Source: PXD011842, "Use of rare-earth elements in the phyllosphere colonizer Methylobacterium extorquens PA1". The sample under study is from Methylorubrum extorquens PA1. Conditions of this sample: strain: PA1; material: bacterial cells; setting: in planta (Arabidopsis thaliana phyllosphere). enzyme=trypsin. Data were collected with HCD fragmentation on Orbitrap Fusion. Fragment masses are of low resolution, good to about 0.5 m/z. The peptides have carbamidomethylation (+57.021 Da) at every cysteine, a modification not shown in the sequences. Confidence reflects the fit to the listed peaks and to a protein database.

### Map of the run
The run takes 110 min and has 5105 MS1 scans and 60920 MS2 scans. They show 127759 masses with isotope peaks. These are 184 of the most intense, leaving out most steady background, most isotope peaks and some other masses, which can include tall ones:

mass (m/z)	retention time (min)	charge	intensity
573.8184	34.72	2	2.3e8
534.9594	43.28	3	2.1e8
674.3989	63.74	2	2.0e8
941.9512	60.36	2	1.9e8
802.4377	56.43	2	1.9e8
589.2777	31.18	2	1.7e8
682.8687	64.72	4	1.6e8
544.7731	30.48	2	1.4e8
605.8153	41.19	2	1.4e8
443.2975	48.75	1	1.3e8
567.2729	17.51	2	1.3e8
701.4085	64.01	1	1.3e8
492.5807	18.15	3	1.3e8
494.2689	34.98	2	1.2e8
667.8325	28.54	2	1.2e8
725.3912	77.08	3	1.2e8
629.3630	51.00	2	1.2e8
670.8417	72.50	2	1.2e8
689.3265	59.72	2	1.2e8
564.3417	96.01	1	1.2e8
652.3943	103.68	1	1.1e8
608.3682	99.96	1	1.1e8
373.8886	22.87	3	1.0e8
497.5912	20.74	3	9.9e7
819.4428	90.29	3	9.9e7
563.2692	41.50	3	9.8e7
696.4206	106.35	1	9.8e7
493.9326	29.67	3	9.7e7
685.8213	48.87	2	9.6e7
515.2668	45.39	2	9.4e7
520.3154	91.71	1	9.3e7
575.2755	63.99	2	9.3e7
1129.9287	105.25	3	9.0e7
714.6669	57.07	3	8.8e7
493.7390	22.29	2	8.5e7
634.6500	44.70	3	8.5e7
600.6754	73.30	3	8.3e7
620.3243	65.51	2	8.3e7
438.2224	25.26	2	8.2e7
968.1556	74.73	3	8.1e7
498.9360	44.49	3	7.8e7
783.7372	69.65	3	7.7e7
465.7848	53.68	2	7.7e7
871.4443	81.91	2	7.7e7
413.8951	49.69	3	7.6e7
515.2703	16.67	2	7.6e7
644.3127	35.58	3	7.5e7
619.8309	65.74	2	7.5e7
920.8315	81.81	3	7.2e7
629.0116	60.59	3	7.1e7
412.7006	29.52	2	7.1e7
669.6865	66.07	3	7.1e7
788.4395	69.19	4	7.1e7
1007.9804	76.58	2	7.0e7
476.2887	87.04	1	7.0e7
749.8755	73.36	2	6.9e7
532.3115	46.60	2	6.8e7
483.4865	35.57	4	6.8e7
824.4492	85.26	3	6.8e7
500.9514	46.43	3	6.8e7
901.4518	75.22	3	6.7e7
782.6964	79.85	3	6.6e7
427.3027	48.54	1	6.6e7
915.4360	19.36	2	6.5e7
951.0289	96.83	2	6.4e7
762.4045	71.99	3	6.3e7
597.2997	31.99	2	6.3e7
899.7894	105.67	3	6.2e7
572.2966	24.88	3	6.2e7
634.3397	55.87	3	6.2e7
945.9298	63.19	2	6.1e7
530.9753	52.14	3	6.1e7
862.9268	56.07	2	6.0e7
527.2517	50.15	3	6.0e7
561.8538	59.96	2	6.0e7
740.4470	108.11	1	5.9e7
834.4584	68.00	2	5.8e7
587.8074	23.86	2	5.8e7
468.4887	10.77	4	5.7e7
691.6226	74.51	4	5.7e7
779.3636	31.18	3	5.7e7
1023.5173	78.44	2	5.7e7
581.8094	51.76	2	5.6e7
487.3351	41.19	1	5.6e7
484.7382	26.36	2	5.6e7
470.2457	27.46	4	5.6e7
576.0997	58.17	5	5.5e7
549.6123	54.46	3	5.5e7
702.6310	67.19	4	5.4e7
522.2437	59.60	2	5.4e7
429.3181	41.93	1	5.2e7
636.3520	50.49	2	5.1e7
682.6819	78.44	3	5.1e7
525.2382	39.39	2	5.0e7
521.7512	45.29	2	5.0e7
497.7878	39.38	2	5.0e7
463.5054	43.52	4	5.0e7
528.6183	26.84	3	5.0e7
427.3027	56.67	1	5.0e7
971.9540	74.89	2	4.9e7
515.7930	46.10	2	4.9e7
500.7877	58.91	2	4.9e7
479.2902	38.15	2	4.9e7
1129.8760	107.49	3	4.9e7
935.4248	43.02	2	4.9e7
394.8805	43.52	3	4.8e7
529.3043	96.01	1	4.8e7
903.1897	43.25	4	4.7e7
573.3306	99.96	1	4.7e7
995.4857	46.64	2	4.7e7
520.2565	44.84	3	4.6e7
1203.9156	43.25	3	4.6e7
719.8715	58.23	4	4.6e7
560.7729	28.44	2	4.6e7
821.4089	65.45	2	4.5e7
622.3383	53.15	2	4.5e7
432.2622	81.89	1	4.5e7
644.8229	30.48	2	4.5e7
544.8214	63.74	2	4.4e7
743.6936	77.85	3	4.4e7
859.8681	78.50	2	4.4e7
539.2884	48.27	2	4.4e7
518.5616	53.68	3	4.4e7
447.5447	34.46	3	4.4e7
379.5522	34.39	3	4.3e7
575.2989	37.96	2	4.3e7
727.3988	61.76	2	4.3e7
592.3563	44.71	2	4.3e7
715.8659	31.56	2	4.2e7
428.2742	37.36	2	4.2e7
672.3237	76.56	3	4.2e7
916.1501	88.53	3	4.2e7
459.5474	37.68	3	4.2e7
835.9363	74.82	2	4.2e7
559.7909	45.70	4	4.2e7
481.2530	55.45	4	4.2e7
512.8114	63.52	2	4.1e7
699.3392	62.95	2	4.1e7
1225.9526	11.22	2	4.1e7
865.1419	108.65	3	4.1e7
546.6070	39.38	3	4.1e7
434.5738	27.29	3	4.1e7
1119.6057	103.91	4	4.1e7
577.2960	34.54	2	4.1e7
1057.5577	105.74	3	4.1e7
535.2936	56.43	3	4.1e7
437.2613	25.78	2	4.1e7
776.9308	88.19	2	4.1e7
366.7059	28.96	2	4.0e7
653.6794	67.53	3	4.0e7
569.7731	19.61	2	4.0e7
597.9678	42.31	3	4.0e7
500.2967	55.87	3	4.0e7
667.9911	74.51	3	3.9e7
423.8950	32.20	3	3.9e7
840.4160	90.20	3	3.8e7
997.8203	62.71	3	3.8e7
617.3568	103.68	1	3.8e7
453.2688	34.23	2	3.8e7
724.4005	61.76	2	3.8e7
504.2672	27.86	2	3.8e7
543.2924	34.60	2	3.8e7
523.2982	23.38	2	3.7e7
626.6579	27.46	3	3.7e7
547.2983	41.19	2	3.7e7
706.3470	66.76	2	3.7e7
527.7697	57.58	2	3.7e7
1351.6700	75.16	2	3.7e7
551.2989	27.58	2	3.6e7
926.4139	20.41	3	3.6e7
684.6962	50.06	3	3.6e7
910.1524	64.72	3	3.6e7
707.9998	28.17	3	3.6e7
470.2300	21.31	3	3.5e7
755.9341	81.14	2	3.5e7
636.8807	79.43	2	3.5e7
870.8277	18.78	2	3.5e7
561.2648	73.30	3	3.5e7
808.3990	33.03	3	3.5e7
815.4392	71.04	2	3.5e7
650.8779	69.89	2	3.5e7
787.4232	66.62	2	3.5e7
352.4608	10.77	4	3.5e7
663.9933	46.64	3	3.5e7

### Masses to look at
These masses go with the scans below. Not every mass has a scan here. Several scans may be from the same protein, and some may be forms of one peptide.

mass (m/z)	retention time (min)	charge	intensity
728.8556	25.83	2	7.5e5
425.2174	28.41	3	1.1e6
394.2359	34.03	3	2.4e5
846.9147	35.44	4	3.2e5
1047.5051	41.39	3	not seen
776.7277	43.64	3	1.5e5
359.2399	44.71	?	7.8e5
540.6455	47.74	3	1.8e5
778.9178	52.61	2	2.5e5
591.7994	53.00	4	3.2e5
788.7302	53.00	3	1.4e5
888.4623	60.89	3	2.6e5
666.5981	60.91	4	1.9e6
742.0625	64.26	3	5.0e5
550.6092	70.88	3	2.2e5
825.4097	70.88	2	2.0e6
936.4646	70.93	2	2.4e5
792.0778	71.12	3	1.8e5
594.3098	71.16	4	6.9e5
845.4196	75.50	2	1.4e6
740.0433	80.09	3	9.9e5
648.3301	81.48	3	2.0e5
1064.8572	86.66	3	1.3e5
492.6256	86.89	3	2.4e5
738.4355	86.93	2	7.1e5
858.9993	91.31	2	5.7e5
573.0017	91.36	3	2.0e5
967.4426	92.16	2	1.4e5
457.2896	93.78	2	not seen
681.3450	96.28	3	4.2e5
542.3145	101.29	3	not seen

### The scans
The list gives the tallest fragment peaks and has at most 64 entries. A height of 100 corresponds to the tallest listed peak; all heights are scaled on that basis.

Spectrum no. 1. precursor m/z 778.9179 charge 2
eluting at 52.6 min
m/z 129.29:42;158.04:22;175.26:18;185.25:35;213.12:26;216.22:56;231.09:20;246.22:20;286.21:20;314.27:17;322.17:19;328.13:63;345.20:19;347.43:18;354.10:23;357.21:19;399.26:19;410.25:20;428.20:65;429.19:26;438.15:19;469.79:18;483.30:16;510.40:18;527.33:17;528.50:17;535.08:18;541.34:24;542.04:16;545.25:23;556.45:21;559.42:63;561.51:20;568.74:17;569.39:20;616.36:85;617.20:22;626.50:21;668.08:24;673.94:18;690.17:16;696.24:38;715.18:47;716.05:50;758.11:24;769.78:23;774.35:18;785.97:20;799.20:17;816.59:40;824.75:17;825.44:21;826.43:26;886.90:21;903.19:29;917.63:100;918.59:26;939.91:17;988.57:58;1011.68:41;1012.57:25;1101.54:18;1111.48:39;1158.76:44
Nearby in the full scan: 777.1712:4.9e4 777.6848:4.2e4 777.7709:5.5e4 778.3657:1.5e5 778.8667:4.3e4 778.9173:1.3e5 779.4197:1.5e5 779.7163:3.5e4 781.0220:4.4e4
Peak assignments: y1 (175.26), a2 (185.25), b2 (213.12), y2 (246.22), b3 (328.13), y3-H2O (357.21), b4 (399.26), b5-H2O (438.15), a6 or y5-H2O (541.34), y5 (559.42), b6 (569.39), y6 (616.36), y6+i (617.20), y7 (715.18), precursor-H2O²⁺ (769.78), y8 (816.59), y9 (917.63), y9+i (918.59), y10 (988.57), y11 (1101.54), y12 (1158.76)
Sequence: LVDAGLATTVGPSEAR (secure)
From: Heat-inducible transcription repressor HrcA (hrcA, A0A2N9AZ79, Methylorubrum extorquens)

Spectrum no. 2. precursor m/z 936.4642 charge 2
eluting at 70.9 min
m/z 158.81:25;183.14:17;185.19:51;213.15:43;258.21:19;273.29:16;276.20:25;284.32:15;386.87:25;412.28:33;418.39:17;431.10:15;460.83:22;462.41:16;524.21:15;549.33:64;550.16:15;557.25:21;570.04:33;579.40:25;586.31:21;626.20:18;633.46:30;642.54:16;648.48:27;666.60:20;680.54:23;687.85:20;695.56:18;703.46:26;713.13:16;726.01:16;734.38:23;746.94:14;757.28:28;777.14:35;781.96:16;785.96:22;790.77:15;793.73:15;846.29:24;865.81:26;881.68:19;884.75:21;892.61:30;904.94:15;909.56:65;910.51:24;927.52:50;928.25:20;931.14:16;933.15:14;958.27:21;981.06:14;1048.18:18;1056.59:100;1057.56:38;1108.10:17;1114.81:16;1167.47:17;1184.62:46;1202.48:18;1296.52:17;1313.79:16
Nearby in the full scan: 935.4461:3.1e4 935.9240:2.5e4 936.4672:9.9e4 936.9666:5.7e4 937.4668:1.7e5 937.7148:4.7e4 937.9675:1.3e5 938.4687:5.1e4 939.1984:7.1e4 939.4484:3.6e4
Peak assignments: a2 (185.19), b2 (213.15), b3 (284.32), b4 (412.28), y4 (462.41), y5 (549.33), y5+i (550.16), y6 (648.48), y8 (909.56), y8+i (910.51), precursor-H2O²⁺ (927.52), y9 (1056.59), y9+i (1057.56), y10 (1184.62), y11 (1313.79)
Sequence: VLAQFEQFCTVSESVK (secure)
From: OsmC family protein (KEC54_06835, A0A1P8QJ76, Methylorubrum extorquens)

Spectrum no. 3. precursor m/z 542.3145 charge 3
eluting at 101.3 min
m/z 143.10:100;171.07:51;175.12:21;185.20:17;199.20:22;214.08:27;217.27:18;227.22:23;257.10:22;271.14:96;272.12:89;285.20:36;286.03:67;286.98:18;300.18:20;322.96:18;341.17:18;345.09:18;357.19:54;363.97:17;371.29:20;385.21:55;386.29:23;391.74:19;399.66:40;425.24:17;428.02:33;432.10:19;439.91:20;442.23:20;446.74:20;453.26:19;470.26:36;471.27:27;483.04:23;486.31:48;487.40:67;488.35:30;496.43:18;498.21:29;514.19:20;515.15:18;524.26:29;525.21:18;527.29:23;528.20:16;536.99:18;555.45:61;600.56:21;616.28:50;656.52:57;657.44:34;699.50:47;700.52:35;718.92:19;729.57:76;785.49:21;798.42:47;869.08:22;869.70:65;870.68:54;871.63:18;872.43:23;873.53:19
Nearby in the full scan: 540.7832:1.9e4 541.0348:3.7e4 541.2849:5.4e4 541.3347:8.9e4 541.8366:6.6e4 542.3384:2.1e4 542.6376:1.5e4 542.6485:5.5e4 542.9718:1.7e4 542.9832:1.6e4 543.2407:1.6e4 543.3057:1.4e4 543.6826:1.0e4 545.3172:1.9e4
Peak assignments: a2 (143.10), b2 (171.07), y1 (175.12), y2 (272.12), b3 (286.03), b4 (357.19), y3 (385.21), y4 (498.21), b6 (527.29), y5 or b12-H2O²⁺ (555.45), y6 (656.52), y7 (785.49), y8 (872.43)
Sequence: AVDAVAILSETGLLPR (secure)
From: Putative nucleotidyl transferase/polymerase (TK0001_4544, A0A2N9AUY2, Methylorubrum extorquens)

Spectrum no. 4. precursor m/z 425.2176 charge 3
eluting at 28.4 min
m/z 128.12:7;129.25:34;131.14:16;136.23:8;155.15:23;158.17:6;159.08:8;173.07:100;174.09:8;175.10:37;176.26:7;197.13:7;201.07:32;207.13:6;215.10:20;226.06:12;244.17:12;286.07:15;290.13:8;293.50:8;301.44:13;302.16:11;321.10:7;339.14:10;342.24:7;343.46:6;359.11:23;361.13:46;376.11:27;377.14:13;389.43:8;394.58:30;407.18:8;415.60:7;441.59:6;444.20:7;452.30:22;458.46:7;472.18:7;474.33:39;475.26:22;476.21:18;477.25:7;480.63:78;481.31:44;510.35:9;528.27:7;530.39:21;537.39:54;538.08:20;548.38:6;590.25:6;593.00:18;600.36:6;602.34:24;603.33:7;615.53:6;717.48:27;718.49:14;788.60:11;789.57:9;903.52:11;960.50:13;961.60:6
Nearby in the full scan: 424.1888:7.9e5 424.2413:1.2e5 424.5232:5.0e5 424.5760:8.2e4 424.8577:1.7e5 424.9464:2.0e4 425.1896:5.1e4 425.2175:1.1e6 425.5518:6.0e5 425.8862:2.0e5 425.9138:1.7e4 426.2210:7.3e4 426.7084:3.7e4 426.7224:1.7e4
Peak assignments: a2 (173.07), y1 (175.10), b2 (201.07), y2-H2O (244.17), a3 (286.07), y7²⁺ (359.11), y9²⁺ (452.30), y10²⁺ (480.63), y11²⁺ (537.39), y12-H2O²⁺ (593.00), y7 (717.48), y7+i (718.49), y9 (903.52), y10 (960.50), y10+i (961.60)
Sequence: AELGGEGDVLASR (probable)
From: AMP-binding protein (KEC54_21200, A0AAX3WDW5, Methylorubrum extorquens)

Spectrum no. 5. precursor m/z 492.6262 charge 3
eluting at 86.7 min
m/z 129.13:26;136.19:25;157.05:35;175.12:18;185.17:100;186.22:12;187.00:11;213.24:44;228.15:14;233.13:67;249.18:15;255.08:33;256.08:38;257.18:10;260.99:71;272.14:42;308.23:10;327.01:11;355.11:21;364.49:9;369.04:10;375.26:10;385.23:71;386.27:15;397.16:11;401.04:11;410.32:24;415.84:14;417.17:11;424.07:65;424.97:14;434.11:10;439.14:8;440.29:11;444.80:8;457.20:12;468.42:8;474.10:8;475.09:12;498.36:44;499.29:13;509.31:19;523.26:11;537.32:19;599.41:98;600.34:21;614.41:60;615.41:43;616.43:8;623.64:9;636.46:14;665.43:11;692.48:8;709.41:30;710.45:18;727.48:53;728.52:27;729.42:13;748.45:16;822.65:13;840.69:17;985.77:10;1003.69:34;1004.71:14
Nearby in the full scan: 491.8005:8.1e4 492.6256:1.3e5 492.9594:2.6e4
Peak assignments: imm Y (136.19), y1-H2O (157.05), y1 (175.12), a2 (185.17), b2 (213.24), y2 (272.14), y6²⁺ (364.49), b6²⁺ (375.26), y3 (385.23), y3+i (386.27), y4 (498.36), y4+i (499.29), b9-H2O²⁺ (537.32), y5 (599.41), y5+i (600.34), b5 (636.46), y6 (727.48), y6+i (728.52), y7 (840.69), y8 (1003.69), y8+i (1004.71)
Sequence: VLPYYIQTILPR (secure)
From: 2,3-bisphosphoglycerate-dependent phosphoglycerate mutase (gpmA, A9W5P5, Methylorubrum extorquens)

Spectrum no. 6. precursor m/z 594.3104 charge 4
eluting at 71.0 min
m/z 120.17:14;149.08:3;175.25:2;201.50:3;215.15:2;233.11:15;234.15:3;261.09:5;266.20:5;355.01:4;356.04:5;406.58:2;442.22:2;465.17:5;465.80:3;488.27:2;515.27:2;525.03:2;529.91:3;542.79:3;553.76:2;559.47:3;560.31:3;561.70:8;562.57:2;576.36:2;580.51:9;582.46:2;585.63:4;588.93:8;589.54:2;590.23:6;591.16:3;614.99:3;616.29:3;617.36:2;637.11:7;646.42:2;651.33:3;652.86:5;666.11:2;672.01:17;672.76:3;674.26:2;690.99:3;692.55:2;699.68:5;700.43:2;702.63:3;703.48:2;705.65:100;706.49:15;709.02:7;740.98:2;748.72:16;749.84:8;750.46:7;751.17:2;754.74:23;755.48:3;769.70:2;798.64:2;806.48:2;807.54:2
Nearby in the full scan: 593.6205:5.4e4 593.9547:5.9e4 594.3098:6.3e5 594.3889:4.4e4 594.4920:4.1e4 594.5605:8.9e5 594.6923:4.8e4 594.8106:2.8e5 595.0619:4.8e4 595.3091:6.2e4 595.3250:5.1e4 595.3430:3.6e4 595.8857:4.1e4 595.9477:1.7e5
Peak assignments: imm F (120.17), a2 (233.11), b2 (261.09), y10²⁺ (580.51), y17³⁺ (672.01), y18³⁺ (705.65), y19-H2O³⁺ or y19-NH3³⁺ (748.72), y19³⁺ (754.74)
Sequence: LFTGWRDPELTELGIDEARR (secure)
From: 2,3-bisphosphoglycerate-dependent phosphoglycerate mutase (gpmA, A9W5P5, Methylorubrum extorquens)

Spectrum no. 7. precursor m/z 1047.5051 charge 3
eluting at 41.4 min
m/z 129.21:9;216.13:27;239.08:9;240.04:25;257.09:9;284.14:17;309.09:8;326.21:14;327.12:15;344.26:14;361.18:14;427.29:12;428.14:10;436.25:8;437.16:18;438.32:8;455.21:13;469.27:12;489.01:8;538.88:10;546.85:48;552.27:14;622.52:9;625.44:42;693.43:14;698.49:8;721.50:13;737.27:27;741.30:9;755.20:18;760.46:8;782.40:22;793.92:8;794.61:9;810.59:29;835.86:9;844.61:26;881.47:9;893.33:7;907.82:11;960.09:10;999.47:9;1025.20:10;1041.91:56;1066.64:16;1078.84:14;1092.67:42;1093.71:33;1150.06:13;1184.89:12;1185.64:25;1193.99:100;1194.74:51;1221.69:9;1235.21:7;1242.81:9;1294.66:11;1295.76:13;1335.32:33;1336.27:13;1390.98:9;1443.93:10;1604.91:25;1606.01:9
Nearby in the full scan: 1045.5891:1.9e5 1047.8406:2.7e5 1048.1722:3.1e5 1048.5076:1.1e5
Peak assignments: b2²⁺ (129.21), b2 (257.09), b3-H2O (326.21), b3 (344.26), b4-NH3 or b9²⁺ (455.21), y12²⁺ (546.85), b5-NH3 (552.27), y7 (625.44), y22³⁺ (721.50), y9 (810.59), y10 or a9 (881.47), b20²⁺ (1025.20), precursor-H2O³⁺ (1041.91), y12 (1092.67), y12+i (1093.71), y25²⁺ (1193.99), y13 (1221.69), y28²⁺ (1335.32), y17 (1604.91), y17+i (1606.01)
Sequence: QQSQPADPGAVDKVDPNTAEPNAGQPGAAPGR (probable)
From: Endolytic murein transglycosylase (mltG, A0A1P8QKY2, Methylorubrum extorquens)

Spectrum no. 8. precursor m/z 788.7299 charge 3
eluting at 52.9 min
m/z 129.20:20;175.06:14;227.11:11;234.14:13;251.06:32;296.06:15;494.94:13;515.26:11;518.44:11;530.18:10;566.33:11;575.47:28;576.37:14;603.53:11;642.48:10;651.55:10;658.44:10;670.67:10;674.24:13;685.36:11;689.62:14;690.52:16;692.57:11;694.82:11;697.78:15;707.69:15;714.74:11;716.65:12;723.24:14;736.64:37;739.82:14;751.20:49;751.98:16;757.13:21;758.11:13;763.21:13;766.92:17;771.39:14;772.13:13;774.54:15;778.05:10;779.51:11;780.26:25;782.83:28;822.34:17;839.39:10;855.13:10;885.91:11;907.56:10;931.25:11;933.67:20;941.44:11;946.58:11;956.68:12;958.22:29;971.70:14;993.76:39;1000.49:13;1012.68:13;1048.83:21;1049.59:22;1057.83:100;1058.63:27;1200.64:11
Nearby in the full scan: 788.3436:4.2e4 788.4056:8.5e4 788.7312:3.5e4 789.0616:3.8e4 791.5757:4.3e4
Peak assignments: y1 (175.06), b2 (251.06), y4 (518.44), y5 (575.47), b6-NH3 (690.52), b6 (707.69), y20³⁺ (751.20), precursor-H2O³⁺ (782.83), y16²⁺ (907.56), y17²⁺ (958.22), y18²⁺ (993.76), y19²⁺ (1057.83)
Sequence: LHQATRPGESADYSYLGPVFR (secure)
From: ATP phosphoribosyltransferase regulatory subunit (KEC54_08665, A0AAX3WJA5, Methylorubrum extorquens)

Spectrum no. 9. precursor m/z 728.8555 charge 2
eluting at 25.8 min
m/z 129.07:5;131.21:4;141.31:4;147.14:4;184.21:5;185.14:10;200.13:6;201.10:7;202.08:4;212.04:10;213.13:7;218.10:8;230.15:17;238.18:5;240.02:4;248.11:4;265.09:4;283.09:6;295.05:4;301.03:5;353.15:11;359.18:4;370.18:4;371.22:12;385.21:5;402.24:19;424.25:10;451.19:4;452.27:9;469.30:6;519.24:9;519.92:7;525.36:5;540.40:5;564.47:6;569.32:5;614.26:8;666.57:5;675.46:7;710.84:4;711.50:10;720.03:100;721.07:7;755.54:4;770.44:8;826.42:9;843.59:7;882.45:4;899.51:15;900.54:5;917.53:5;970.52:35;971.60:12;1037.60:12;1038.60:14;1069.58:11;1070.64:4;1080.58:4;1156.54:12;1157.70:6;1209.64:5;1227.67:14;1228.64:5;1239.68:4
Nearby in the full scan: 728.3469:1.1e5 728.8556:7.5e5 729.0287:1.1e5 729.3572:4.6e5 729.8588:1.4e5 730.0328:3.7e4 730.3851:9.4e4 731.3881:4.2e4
Peak assignments: y2-H2O (200.13), y2-NH3 (201.10), b2-H2O (212.04), y2 (218.10), b2 (230.15), b3-H2O (283.09), b4-H2O (370.18), b4-NH3 (371.22), y4-NH3 (385.21), y4 (402.24), b5-H2O (469.30), b6-H2O (540.40), y6 (614.26), precursor-H2O²⁺ (720.03), y7 (770.44), b8-NH3 (826.42), b8 (843.59), y8-NH3 (882.45), y8 (899.51), y8+i (900.54), y9 (970.52), y9+i (971.60), b10-H2O (1037.60), b10-NH3 (1038.60), y10 (1069.58), y10+i (1070.64), y11 (1156.54), y11+i (1157.70), y12-H2O (1209.64), y12 (1227.67), y12+i (1228.64), b12 (1239.68)
Sequence: QTASVAERPDPSQA (secure)
From: N5-carboxyaminoimidazole ribonucleotide mutase (purE, A0A2N9AT94, Methylorubrum extorquens)

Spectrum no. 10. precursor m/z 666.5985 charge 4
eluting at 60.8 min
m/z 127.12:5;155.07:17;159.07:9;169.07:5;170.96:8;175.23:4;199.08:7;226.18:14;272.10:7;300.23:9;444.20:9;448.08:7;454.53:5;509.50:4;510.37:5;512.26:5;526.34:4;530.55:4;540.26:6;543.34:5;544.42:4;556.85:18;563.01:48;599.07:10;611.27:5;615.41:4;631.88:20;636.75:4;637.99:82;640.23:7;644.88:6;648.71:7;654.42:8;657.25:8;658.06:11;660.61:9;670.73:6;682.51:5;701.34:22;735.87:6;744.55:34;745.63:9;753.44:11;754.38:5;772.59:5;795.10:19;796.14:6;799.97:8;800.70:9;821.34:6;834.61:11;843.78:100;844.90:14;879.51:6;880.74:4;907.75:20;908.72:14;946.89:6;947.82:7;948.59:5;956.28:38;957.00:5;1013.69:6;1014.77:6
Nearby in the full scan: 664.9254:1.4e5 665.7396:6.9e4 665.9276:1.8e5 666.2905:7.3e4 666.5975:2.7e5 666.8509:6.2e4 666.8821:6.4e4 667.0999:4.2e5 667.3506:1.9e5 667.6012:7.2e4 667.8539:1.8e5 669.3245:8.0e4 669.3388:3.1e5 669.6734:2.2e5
Peak assignments: imm W (159.07), y1 (175.23), b2 (300.23), y4 (510.37), y16³⁺ (563.01), y11²⁺ (599.07), y19³⁺ (637.99), b6 (654.42), y13²⁺ (701.34), y14²⁺ (744.55), y6 or b7 (753.44), y15²⁺ (795.10), y16-H2O²⁺ or y7-H2O (834.61), y16²⁺ (843.78), y18²⁺ (907.75), y19²⁺ or b20²⁺ (956.28)
Sequence: WLDAAPVPGAPTSGFATTAVSRPTHR (secure)
From: DUF2628 domain-containing protein (KEC54_14415, A0AAX3WC70, Methylorubrum extorquens)

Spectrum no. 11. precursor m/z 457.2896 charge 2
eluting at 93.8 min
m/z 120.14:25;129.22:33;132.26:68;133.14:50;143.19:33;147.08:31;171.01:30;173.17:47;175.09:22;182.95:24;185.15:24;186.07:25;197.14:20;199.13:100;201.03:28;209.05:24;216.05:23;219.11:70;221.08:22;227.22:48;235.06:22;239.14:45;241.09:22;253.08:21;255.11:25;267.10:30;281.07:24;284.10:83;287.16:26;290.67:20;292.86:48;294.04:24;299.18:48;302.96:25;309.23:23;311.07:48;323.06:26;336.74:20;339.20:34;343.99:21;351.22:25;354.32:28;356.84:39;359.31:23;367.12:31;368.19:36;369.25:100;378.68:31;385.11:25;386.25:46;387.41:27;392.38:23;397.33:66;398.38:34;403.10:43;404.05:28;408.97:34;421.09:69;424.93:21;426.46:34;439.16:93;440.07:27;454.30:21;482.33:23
Peak assignments: y1 (132.26), a2 (199.13), y2 (219.11), b2 (227.22), b3 (284.10), b4 (397.33)
Sequence: ILGILGQSI (secure)
From: ABC transporter, ATPase (TK0001_4969, A0A2N9AW67, Methylorubrum extorquens)

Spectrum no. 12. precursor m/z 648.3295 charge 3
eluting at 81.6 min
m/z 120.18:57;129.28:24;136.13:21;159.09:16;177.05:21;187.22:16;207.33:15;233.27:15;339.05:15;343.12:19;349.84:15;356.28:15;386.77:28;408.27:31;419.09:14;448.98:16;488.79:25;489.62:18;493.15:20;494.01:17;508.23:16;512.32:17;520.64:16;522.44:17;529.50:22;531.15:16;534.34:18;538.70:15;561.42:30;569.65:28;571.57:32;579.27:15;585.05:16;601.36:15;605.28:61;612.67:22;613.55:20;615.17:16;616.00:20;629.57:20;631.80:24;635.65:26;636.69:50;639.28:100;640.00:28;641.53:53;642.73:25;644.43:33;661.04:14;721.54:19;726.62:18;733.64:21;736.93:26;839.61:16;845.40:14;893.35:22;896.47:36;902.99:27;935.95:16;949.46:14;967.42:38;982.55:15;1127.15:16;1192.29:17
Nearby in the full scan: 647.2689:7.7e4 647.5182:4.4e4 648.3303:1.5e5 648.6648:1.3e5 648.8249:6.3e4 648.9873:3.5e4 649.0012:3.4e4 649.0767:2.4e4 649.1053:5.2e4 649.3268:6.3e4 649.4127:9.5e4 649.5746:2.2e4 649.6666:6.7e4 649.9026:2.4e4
Peak assignments: no ion series assigned
Sequence: not identified

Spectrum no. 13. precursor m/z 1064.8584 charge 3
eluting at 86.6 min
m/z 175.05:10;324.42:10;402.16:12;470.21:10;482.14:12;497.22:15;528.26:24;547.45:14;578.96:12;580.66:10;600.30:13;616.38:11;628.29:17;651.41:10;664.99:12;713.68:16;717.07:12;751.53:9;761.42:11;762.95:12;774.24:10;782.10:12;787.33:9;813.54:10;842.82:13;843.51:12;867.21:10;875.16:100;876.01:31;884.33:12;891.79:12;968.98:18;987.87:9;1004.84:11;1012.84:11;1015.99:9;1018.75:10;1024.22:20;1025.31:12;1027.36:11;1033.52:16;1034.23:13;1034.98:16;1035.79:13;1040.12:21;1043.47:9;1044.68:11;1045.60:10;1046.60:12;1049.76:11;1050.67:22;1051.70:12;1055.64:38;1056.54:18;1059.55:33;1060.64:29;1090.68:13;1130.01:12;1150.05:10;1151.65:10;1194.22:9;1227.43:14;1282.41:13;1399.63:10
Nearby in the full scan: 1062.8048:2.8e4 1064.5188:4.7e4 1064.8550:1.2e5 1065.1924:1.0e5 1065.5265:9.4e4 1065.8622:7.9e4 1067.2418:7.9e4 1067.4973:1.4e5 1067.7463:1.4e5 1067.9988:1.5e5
Peak assignments: y1 (175.05), b5-H2O (497.22), y8²⁺ (528.26), a6 (600.30), b6 (628.29), y6 (843.51), y15²⁺ (875.16), b17²⁺ (884.33), b20²⁺ (1012.84), y28³⁺ (1027.36), y18²⁺ (1033.52), y8 (1055.64), y8+i (1056.54), y9-NH3 (1151.65)
Sequence: LGDNDILSGEISETPPEGSLLPDTYKFER (probable)
From: Endolytic murein transglycosylase (mltG, A0A1P8QKY2, Methylorubrum extorquens)

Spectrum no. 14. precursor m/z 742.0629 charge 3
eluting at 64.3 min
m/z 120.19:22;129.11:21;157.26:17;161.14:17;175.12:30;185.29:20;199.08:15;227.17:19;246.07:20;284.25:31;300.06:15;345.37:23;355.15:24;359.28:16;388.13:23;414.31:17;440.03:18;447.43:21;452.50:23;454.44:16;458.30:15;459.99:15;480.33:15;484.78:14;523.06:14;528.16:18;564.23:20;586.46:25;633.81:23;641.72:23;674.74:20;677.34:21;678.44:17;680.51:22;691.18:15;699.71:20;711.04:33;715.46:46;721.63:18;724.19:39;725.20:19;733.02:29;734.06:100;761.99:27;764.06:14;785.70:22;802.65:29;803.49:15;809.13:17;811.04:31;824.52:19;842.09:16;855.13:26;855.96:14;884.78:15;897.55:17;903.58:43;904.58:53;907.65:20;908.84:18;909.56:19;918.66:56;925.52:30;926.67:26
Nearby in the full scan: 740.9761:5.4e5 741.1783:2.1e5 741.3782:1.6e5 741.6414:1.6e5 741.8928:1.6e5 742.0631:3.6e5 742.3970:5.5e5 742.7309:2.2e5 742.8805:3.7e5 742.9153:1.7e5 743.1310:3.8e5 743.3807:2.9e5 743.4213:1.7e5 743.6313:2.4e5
Peak assignments: imm F (120.19), y1 (175.12), y3 (345.37), y8²⁺ (452.50), y4 (458.30), y5 (586.46), y6 (715.46), y13²⁺ (724.19), y7 (802.65), y7+i (803.49), b15-H2O²⁺ (811.04), a8 (897.55), y8 (903.58), b8 (925.52)
Sequence: QVQHAITFPEGLTSEQIVAR (secure)
From: Endolytic murein transglycosylase (mltG, A0A1P8QKY2, Methylorubrum extorquens)

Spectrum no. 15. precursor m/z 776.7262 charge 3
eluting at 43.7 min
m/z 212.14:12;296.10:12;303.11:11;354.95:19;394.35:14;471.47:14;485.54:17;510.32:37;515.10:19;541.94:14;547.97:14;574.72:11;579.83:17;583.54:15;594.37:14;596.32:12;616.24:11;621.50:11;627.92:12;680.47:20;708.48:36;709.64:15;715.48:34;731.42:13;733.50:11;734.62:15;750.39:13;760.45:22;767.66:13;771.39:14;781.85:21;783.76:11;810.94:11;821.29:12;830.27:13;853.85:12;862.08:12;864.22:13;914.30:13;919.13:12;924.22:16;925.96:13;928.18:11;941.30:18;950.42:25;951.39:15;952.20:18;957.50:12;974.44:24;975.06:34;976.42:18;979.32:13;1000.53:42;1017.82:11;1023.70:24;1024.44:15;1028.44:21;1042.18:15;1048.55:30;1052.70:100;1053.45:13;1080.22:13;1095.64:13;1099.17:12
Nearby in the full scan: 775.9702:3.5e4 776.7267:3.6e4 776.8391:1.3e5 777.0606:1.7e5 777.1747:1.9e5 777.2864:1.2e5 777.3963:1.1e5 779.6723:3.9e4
Peak assignments: b10²⁺ (485.54), b13²⁺ (621.50), y13²⁺ (680.47), y21³⁺ or y14²⁺ (715.48), b15²⁺ or b8-NH3 (750.39), y18²⁺ (924.22), y20²⁺ (1023.70), b21²⁺ (1042.18)
Sequence: GKPAQDAVMAGSQEEAELKAAAR (probable)
From: DUF2628 domain-containing protein (KEC54_14415, A0AAX3WC70, Methylorubrum extorquens)

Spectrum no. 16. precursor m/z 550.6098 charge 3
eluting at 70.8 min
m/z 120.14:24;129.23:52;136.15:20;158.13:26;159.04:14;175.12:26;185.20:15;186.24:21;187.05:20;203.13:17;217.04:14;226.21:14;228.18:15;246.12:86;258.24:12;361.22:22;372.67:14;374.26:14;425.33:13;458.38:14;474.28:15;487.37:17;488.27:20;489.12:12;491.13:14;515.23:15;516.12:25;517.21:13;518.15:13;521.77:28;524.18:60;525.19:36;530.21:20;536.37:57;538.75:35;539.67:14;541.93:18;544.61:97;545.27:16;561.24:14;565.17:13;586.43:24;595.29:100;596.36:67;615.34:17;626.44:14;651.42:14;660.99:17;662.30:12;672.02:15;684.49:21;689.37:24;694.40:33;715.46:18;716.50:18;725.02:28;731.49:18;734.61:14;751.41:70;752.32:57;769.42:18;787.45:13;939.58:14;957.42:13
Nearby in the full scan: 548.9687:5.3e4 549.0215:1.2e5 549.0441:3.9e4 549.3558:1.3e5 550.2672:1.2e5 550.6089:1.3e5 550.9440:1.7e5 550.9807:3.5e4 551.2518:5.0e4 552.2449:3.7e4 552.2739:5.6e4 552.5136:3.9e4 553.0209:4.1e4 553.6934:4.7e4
Peak assignments: b3²⁺ (129.23), imm Y (136.15), a2 or y1-NH3 (158.13), y1 (175.12), b2 (186.24), y2-H2O (228.18), y2 (246.12), y3 (361.22), b5 (487.37), y4 (524.18), precursor-H2O³⁺ (544.61), y5 (595.29), y6 (694.40), b7 (715.46), y7 (751.41)
Sequence: NAAETLDALGVAYDAR (secure)
From: N5-carboxyaminoimidazole ribonucleotide mutase (purE, A0A2N9AT94, Methylorubrum extorquens)

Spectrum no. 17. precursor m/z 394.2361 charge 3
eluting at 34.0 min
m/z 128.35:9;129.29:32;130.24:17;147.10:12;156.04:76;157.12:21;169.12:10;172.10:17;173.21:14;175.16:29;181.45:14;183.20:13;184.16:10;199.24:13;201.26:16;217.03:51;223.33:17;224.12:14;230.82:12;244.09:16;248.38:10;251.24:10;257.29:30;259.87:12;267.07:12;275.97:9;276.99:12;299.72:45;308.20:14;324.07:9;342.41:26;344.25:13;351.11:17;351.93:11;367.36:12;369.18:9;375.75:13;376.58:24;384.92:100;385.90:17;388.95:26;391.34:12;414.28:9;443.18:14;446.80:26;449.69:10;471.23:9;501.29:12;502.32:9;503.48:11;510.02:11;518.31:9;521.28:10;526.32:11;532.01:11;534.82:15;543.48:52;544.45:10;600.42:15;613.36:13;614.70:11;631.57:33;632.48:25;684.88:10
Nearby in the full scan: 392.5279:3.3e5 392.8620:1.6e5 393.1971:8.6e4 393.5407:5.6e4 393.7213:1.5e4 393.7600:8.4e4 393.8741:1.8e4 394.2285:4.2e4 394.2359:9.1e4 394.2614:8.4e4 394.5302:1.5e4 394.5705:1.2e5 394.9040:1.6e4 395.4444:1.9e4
Peak assignments: no ion series assigned
Sequence: unknown

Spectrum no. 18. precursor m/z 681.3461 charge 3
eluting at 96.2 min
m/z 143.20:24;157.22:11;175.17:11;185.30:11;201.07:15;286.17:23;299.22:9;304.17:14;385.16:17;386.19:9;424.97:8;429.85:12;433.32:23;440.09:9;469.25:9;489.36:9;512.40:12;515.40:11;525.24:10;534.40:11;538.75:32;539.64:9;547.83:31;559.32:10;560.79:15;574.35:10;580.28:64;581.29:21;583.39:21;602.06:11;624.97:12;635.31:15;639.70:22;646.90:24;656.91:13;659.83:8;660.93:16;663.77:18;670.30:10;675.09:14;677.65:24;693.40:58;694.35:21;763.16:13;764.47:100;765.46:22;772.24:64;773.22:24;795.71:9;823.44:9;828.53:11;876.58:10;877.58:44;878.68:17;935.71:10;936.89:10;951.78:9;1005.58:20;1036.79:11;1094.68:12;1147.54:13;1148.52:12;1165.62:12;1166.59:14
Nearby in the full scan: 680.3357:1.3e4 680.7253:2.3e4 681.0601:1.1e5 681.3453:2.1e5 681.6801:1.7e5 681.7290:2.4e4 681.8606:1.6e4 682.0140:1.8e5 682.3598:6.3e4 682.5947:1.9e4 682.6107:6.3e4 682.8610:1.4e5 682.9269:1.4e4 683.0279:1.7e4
Peak assignments: y1-H2O (157.22), y1 (175.17), b2 (201.07), y2-H2O (286.17), y2 (304.17), y3 (433.32), b10²⁺ (512.40), b11-H2O²⁺ (538.75), b11²⁺ (547.83), y4 (580.28), y4+i (581.29), b12²⁺ (583.39), y12²⁺ (659.83), y5 (693.40), y5+i (694.35), y6 (764.47), y6+i (765.46), y7 (877.58), y7+i (878.68), b10-H2O (1005.58), b11 (1094.68), b12 (1165.62)
Sequence: EAGLTHDGLEAALALFEER (secure)
From: ATP phosphoribosyltransferase regulatory subunit (KEC54_08665, A0AAX3WJA5, Methylorubrum extorquens)

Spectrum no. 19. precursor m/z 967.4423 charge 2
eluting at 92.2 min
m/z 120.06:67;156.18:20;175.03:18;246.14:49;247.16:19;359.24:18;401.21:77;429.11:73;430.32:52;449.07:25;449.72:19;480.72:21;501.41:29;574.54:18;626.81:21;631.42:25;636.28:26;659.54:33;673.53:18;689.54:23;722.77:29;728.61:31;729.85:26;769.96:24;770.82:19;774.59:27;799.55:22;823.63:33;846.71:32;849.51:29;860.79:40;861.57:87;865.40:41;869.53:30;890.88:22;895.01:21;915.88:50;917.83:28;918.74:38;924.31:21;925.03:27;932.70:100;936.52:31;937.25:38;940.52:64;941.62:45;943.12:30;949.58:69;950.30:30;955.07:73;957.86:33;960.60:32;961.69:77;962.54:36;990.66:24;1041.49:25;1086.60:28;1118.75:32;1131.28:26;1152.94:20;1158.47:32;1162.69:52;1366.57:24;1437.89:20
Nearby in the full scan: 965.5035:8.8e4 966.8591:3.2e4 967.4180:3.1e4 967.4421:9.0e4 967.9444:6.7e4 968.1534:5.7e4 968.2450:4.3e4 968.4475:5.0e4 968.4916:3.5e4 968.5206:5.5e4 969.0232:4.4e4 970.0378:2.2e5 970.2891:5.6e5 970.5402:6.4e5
Peak assignments: imm F (120.06), y1 (175.03), y2 (246.14), y3 (359.24), b4 (429.11), y5 (501.41), y13²⁺ (631.42), y7 (659.54), b6 (673.53), y8 (774.59), y9 (861.57), b8-H2O (869.53), y10 (932.70), y12 (1162.69)
Sequence: (pyro)-QLGFEDVDDASDGTAALAR (secure)
From: Response regulator (BK022_06525, A0A1S1P7M1, Methylorubrum extorquens)

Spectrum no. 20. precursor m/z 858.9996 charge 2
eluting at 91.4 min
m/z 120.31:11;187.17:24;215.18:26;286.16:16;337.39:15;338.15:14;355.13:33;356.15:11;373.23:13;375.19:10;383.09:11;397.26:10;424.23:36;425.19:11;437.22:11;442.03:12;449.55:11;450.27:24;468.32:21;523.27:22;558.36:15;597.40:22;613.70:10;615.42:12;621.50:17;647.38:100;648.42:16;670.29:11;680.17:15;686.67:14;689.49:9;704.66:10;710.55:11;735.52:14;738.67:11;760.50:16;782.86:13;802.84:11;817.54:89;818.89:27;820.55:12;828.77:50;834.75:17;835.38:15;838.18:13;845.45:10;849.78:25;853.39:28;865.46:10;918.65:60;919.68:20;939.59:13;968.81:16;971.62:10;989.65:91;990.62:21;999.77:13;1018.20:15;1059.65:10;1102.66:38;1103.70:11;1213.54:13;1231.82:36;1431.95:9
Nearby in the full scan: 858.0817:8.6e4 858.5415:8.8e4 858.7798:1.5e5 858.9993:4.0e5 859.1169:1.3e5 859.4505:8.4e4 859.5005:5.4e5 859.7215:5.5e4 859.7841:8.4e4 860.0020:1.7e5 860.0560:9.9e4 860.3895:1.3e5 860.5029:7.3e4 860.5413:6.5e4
Peak assignments: a2 (187.17), b2 (215.18), b3 (286.16), b4-H2O (355.13), b4-H2O+i (356.15), b4 (373.23), y3 (437.22), b5-H2O (468.32), b6-H2O (597.40), b6 (615.42), y5 (647.38), y5+i (648.42), y6 (760.50), y7 (817.54), y8 (918.65), y8+i (919.68), b10-H2O (939.59), y9-H2O (971.62), y9 (989.65), y9+i (990.62), y10 (1102.66), y10+i (1103.70), y11 (1231.82), y13 (1431.95)
Sequence: TIASLEIATGIPLVYR (secure)
From: 2,3-bisphosphoglycerate-dependent phosphoglycerate mutase (gpmA, A9W5P5, Methylorubrum extorquens)

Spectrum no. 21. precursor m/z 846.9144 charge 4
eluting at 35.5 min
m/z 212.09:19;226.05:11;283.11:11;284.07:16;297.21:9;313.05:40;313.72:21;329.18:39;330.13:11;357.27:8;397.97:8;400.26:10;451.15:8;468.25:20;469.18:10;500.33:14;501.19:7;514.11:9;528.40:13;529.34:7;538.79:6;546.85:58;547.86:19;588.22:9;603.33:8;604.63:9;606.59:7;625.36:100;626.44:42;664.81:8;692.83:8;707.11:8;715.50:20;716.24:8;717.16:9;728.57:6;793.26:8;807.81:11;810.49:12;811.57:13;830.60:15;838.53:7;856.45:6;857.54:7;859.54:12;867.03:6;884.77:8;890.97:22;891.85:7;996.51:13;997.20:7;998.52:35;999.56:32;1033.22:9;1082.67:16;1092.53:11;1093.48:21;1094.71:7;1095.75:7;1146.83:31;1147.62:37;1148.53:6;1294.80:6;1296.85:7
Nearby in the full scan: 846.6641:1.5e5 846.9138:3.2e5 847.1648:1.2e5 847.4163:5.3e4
Peak assignments: y3 (329.18), y4 (400.26), b9²⁺ (500.33), y6 (528.40), y12²⁺ (546.85), b5 (588.22), y7 (625.36), y7+i (626.44), y9 (810.49), a8 (856.45), b17²⁺ (890.97), b19²⁺ (996.51), b21²⁺ (1082.67), y12 (1092.53), b22²⁺ (1146.83)
Sequence: SRQQ(deam)SQPADPGAVDKVDPNTAEPNAGQPGAAPGR (outside chance); or SRQ(deam)QSQPADPGAVDKVDPNTAEPNAGQPGAAPGR (outside chance); or SRQQSQPADPGAVDKVDPNTAEPNAGQPGAAPGR isolated at M+1 (outside chance); or SRQQSQPADPGAVDKVDPN(deam)TAEPNAGQPGAAPGR (outside chance)
From: Endolytic murein transglycosylase (mltG, A0A1P8QKY2, Methylorubrum extorquens)

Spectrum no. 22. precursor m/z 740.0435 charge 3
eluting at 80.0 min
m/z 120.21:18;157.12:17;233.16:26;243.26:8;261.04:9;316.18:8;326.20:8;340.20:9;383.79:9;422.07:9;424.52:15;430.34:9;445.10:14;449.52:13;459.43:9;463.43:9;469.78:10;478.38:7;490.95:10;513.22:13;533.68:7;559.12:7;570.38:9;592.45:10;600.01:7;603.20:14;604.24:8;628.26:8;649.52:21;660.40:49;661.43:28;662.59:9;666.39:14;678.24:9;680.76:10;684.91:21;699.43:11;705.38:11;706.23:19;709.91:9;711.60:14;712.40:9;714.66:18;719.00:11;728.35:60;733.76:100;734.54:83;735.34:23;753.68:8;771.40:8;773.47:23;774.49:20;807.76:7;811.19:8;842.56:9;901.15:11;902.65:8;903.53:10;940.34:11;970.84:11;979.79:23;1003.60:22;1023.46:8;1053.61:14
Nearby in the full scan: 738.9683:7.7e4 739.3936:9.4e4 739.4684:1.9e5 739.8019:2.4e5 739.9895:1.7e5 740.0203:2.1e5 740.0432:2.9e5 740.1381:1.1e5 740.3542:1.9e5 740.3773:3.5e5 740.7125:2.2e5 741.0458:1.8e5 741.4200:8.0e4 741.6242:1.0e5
Peak assignments: imm F (120.21), y1-H2O (157.12), a2 (233.16), b2-H2O (243.26), b2 (261.04), y10²⁺ (559.12), y5 (603.20), y6 (660.40), y6+i (661.43), y7 (773.47), y14²⁺ (807.76), y8 (902.65), y17²⁺ (979.79), y9 (1003.60)
Sequence: LFTGWRDPELTELGIDEAR (probable)
From: 2,3-bisphosphoglycerate-dependent phosphoglycerate mutase (gpmA, A9W5P5, Methylorubrum extorquens)

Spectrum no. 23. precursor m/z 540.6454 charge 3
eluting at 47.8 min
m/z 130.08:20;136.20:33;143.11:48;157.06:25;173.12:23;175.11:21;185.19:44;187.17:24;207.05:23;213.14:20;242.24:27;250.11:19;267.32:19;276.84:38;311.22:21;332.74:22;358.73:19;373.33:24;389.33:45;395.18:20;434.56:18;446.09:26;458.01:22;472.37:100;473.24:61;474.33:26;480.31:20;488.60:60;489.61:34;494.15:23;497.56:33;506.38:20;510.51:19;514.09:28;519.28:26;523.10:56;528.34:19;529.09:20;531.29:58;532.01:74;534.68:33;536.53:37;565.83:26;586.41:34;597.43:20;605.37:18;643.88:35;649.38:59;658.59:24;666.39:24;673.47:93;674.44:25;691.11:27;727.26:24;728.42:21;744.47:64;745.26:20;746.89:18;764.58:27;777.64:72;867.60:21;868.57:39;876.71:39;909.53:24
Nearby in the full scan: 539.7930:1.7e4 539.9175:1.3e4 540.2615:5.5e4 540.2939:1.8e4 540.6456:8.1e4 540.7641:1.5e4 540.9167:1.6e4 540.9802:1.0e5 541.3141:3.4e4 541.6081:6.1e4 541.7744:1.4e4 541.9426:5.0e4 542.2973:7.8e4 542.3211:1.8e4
Peak assignments: y1 (175.11), b7²⁺ (389.33), y4 (472.37), b5 (536.53), y5 (586.41), b6 (649.38), y6 (673.47), y6+i (674.44), y7 (744.47), b7 (777.64), b8 (876.71)
Sequence: LLHTALQVASNPSLR (secure)
From: Oxidoreductase (TK0001_5602, A0A2N9AY07, Methylorubrum extorquens)

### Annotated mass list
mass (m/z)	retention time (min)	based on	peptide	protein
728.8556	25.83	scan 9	QTASVAERPDPSQA	purE
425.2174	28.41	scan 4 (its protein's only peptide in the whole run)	AELGGEGDVLASR	AMP-binding protein (A0AAX3WDW5) (rests on one peptide)
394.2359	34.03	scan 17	unassigned	-
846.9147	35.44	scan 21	SRQQ(deam)SQPADPGAVDKVDPNTAEPNAGQPGAAPGR (modification uncertain)	mltG
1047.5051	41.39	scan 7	QQSQPADPGAVDKVDPNTAEPNAGQPGAAPGR	mltG
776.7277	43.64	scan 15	GKPAQDAVMAGSQEEAELKAAAR	DUF2628 domain-containing protein (A0AAX3WC70)
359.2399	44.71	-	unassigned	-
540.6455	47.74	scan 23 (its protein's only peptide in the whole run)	LLHTALQVASNPSLR	Oxidoreductase (A0A2N9AY07) (rests on one peptide)
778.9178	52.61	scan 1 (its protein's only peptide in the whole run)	LVDAGLATTVGPSEAR	hrcA (rests on one peptide)
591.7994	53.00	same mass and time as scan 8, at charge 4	LHQATRPGESADYSYLGPVFR	ATP phosphoribosyltransferase regulatory subunit (A0AAX3WJA5)
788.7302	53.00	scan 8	LHQATRPGESADYSYLGPVFR	ATP phosphoribosyltransferase regulatory subunit (A0AAX3WJA5)
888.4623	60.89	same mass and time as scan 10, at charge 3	WLDAAPVPGAPTSGFATTAVSRPTHR	DUF2628 domain-containing protein (A0AAX3WC70)
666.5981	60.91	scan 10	WLDAAPVPGAPTSGFATTAVSRPTHR	DUF2628 domain-containing protein (A0AAX3WC70)
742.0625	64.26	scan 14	QVQHAITFPEGLTSEQIVAR	mltG
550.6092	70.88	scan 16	NAAETLDALGVAYDAR	purE
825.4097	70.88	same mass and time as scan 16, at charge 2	NAAETLDALGVAYDAR	purE
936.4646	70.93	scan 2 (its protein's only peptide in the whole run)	VLAQFEQFCTVSESVK	OsmC family protein (A0A1P8QJ76) (rests on one peptide)
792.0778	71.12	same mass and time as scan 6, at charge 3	LFTGWRDPELTELGIDEARR	gpmA
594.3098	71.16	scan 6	LFTGWRDPELTELGIDEARR	gpmA
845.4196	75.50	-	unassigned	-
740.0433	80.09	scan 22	LFTGWRDPELTELGIDEAR	gpmA
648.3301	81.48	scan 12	unassigned	-
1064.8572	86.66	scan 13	LGDNDILSGEISETPPEGSLLPDTYKFER	mltG
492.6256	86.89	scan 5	VLPYYIQTILPR	gpmA
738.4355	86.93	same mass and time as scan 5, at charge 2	VLPYYIQTILPR	gpmA
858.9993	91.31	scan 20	TIASLEIATGIPLVYR	gpmA
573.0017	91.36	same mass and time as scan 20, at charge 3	TIASLEIATGIPLVYR	gpmA
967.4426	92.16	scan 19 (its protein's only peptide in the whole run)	(pyro)-QLGFEDVDDASDGTAALAR	Response regulator (A0A1S1P7M1) (rests on one peptide)
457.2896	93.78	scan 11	ILGILGQSI	ABC transporter, ATPase (A0A2N9AW67)
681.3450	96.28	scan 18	EAGLTHDGLEAALALFEER	ATP phosphoribosyltransferase regulatory subunit (A0AAX3WJA5)
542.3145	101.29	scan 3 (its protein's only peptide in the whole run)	AVDAVAILSETGLLPR	Putative nucleotidyl transferase/polymerase (A0A2N9AUY2) (rests on one peptide)

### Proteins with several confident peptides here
- Scans 5, 6, 20 and 22: 4 peptides of 2,3-bisphosphoglycerate-dependent phosphoglycerate mutase (gpmA, A9W5P5, Methylorubrum extorquens). These scans cover residues 20-39, 135-146 and 176-191 of its 212 residues.
- Scans 7, 13, 14 and 21: 4 peptides of Endolytic murein transglycosylase (mltG, A0A1P8QKY2, Methylorubrum extorquens). These scans cover residues 157-205 and 374-407 of its 467 residues.
- Scans 8 and 18: 2 peptides of ATP phosphoribosyltransferase regulatory subunit (KEC54_08665, A0AAX3WJA5, Methylorubrum extorquens). These scans cover residues 79-99 and 282-300 of its 387 residues.
- Scans 9 and 16: 2 peptides of N5-carboxyaminoimidazole ribonucleotide mutase (purE, A0A2N9AT94, Methylorubrum extorquens). These scans cover residues 27-42 and 157-170 of its 170 residues.
- Scans 10 and 15: 2 peptides of DUF2628 domain-containing protein (KEC54_14415, A0AAX3WC70, Methylorubrum extorquens). These scans cover residues 102-150 of its 167 residues.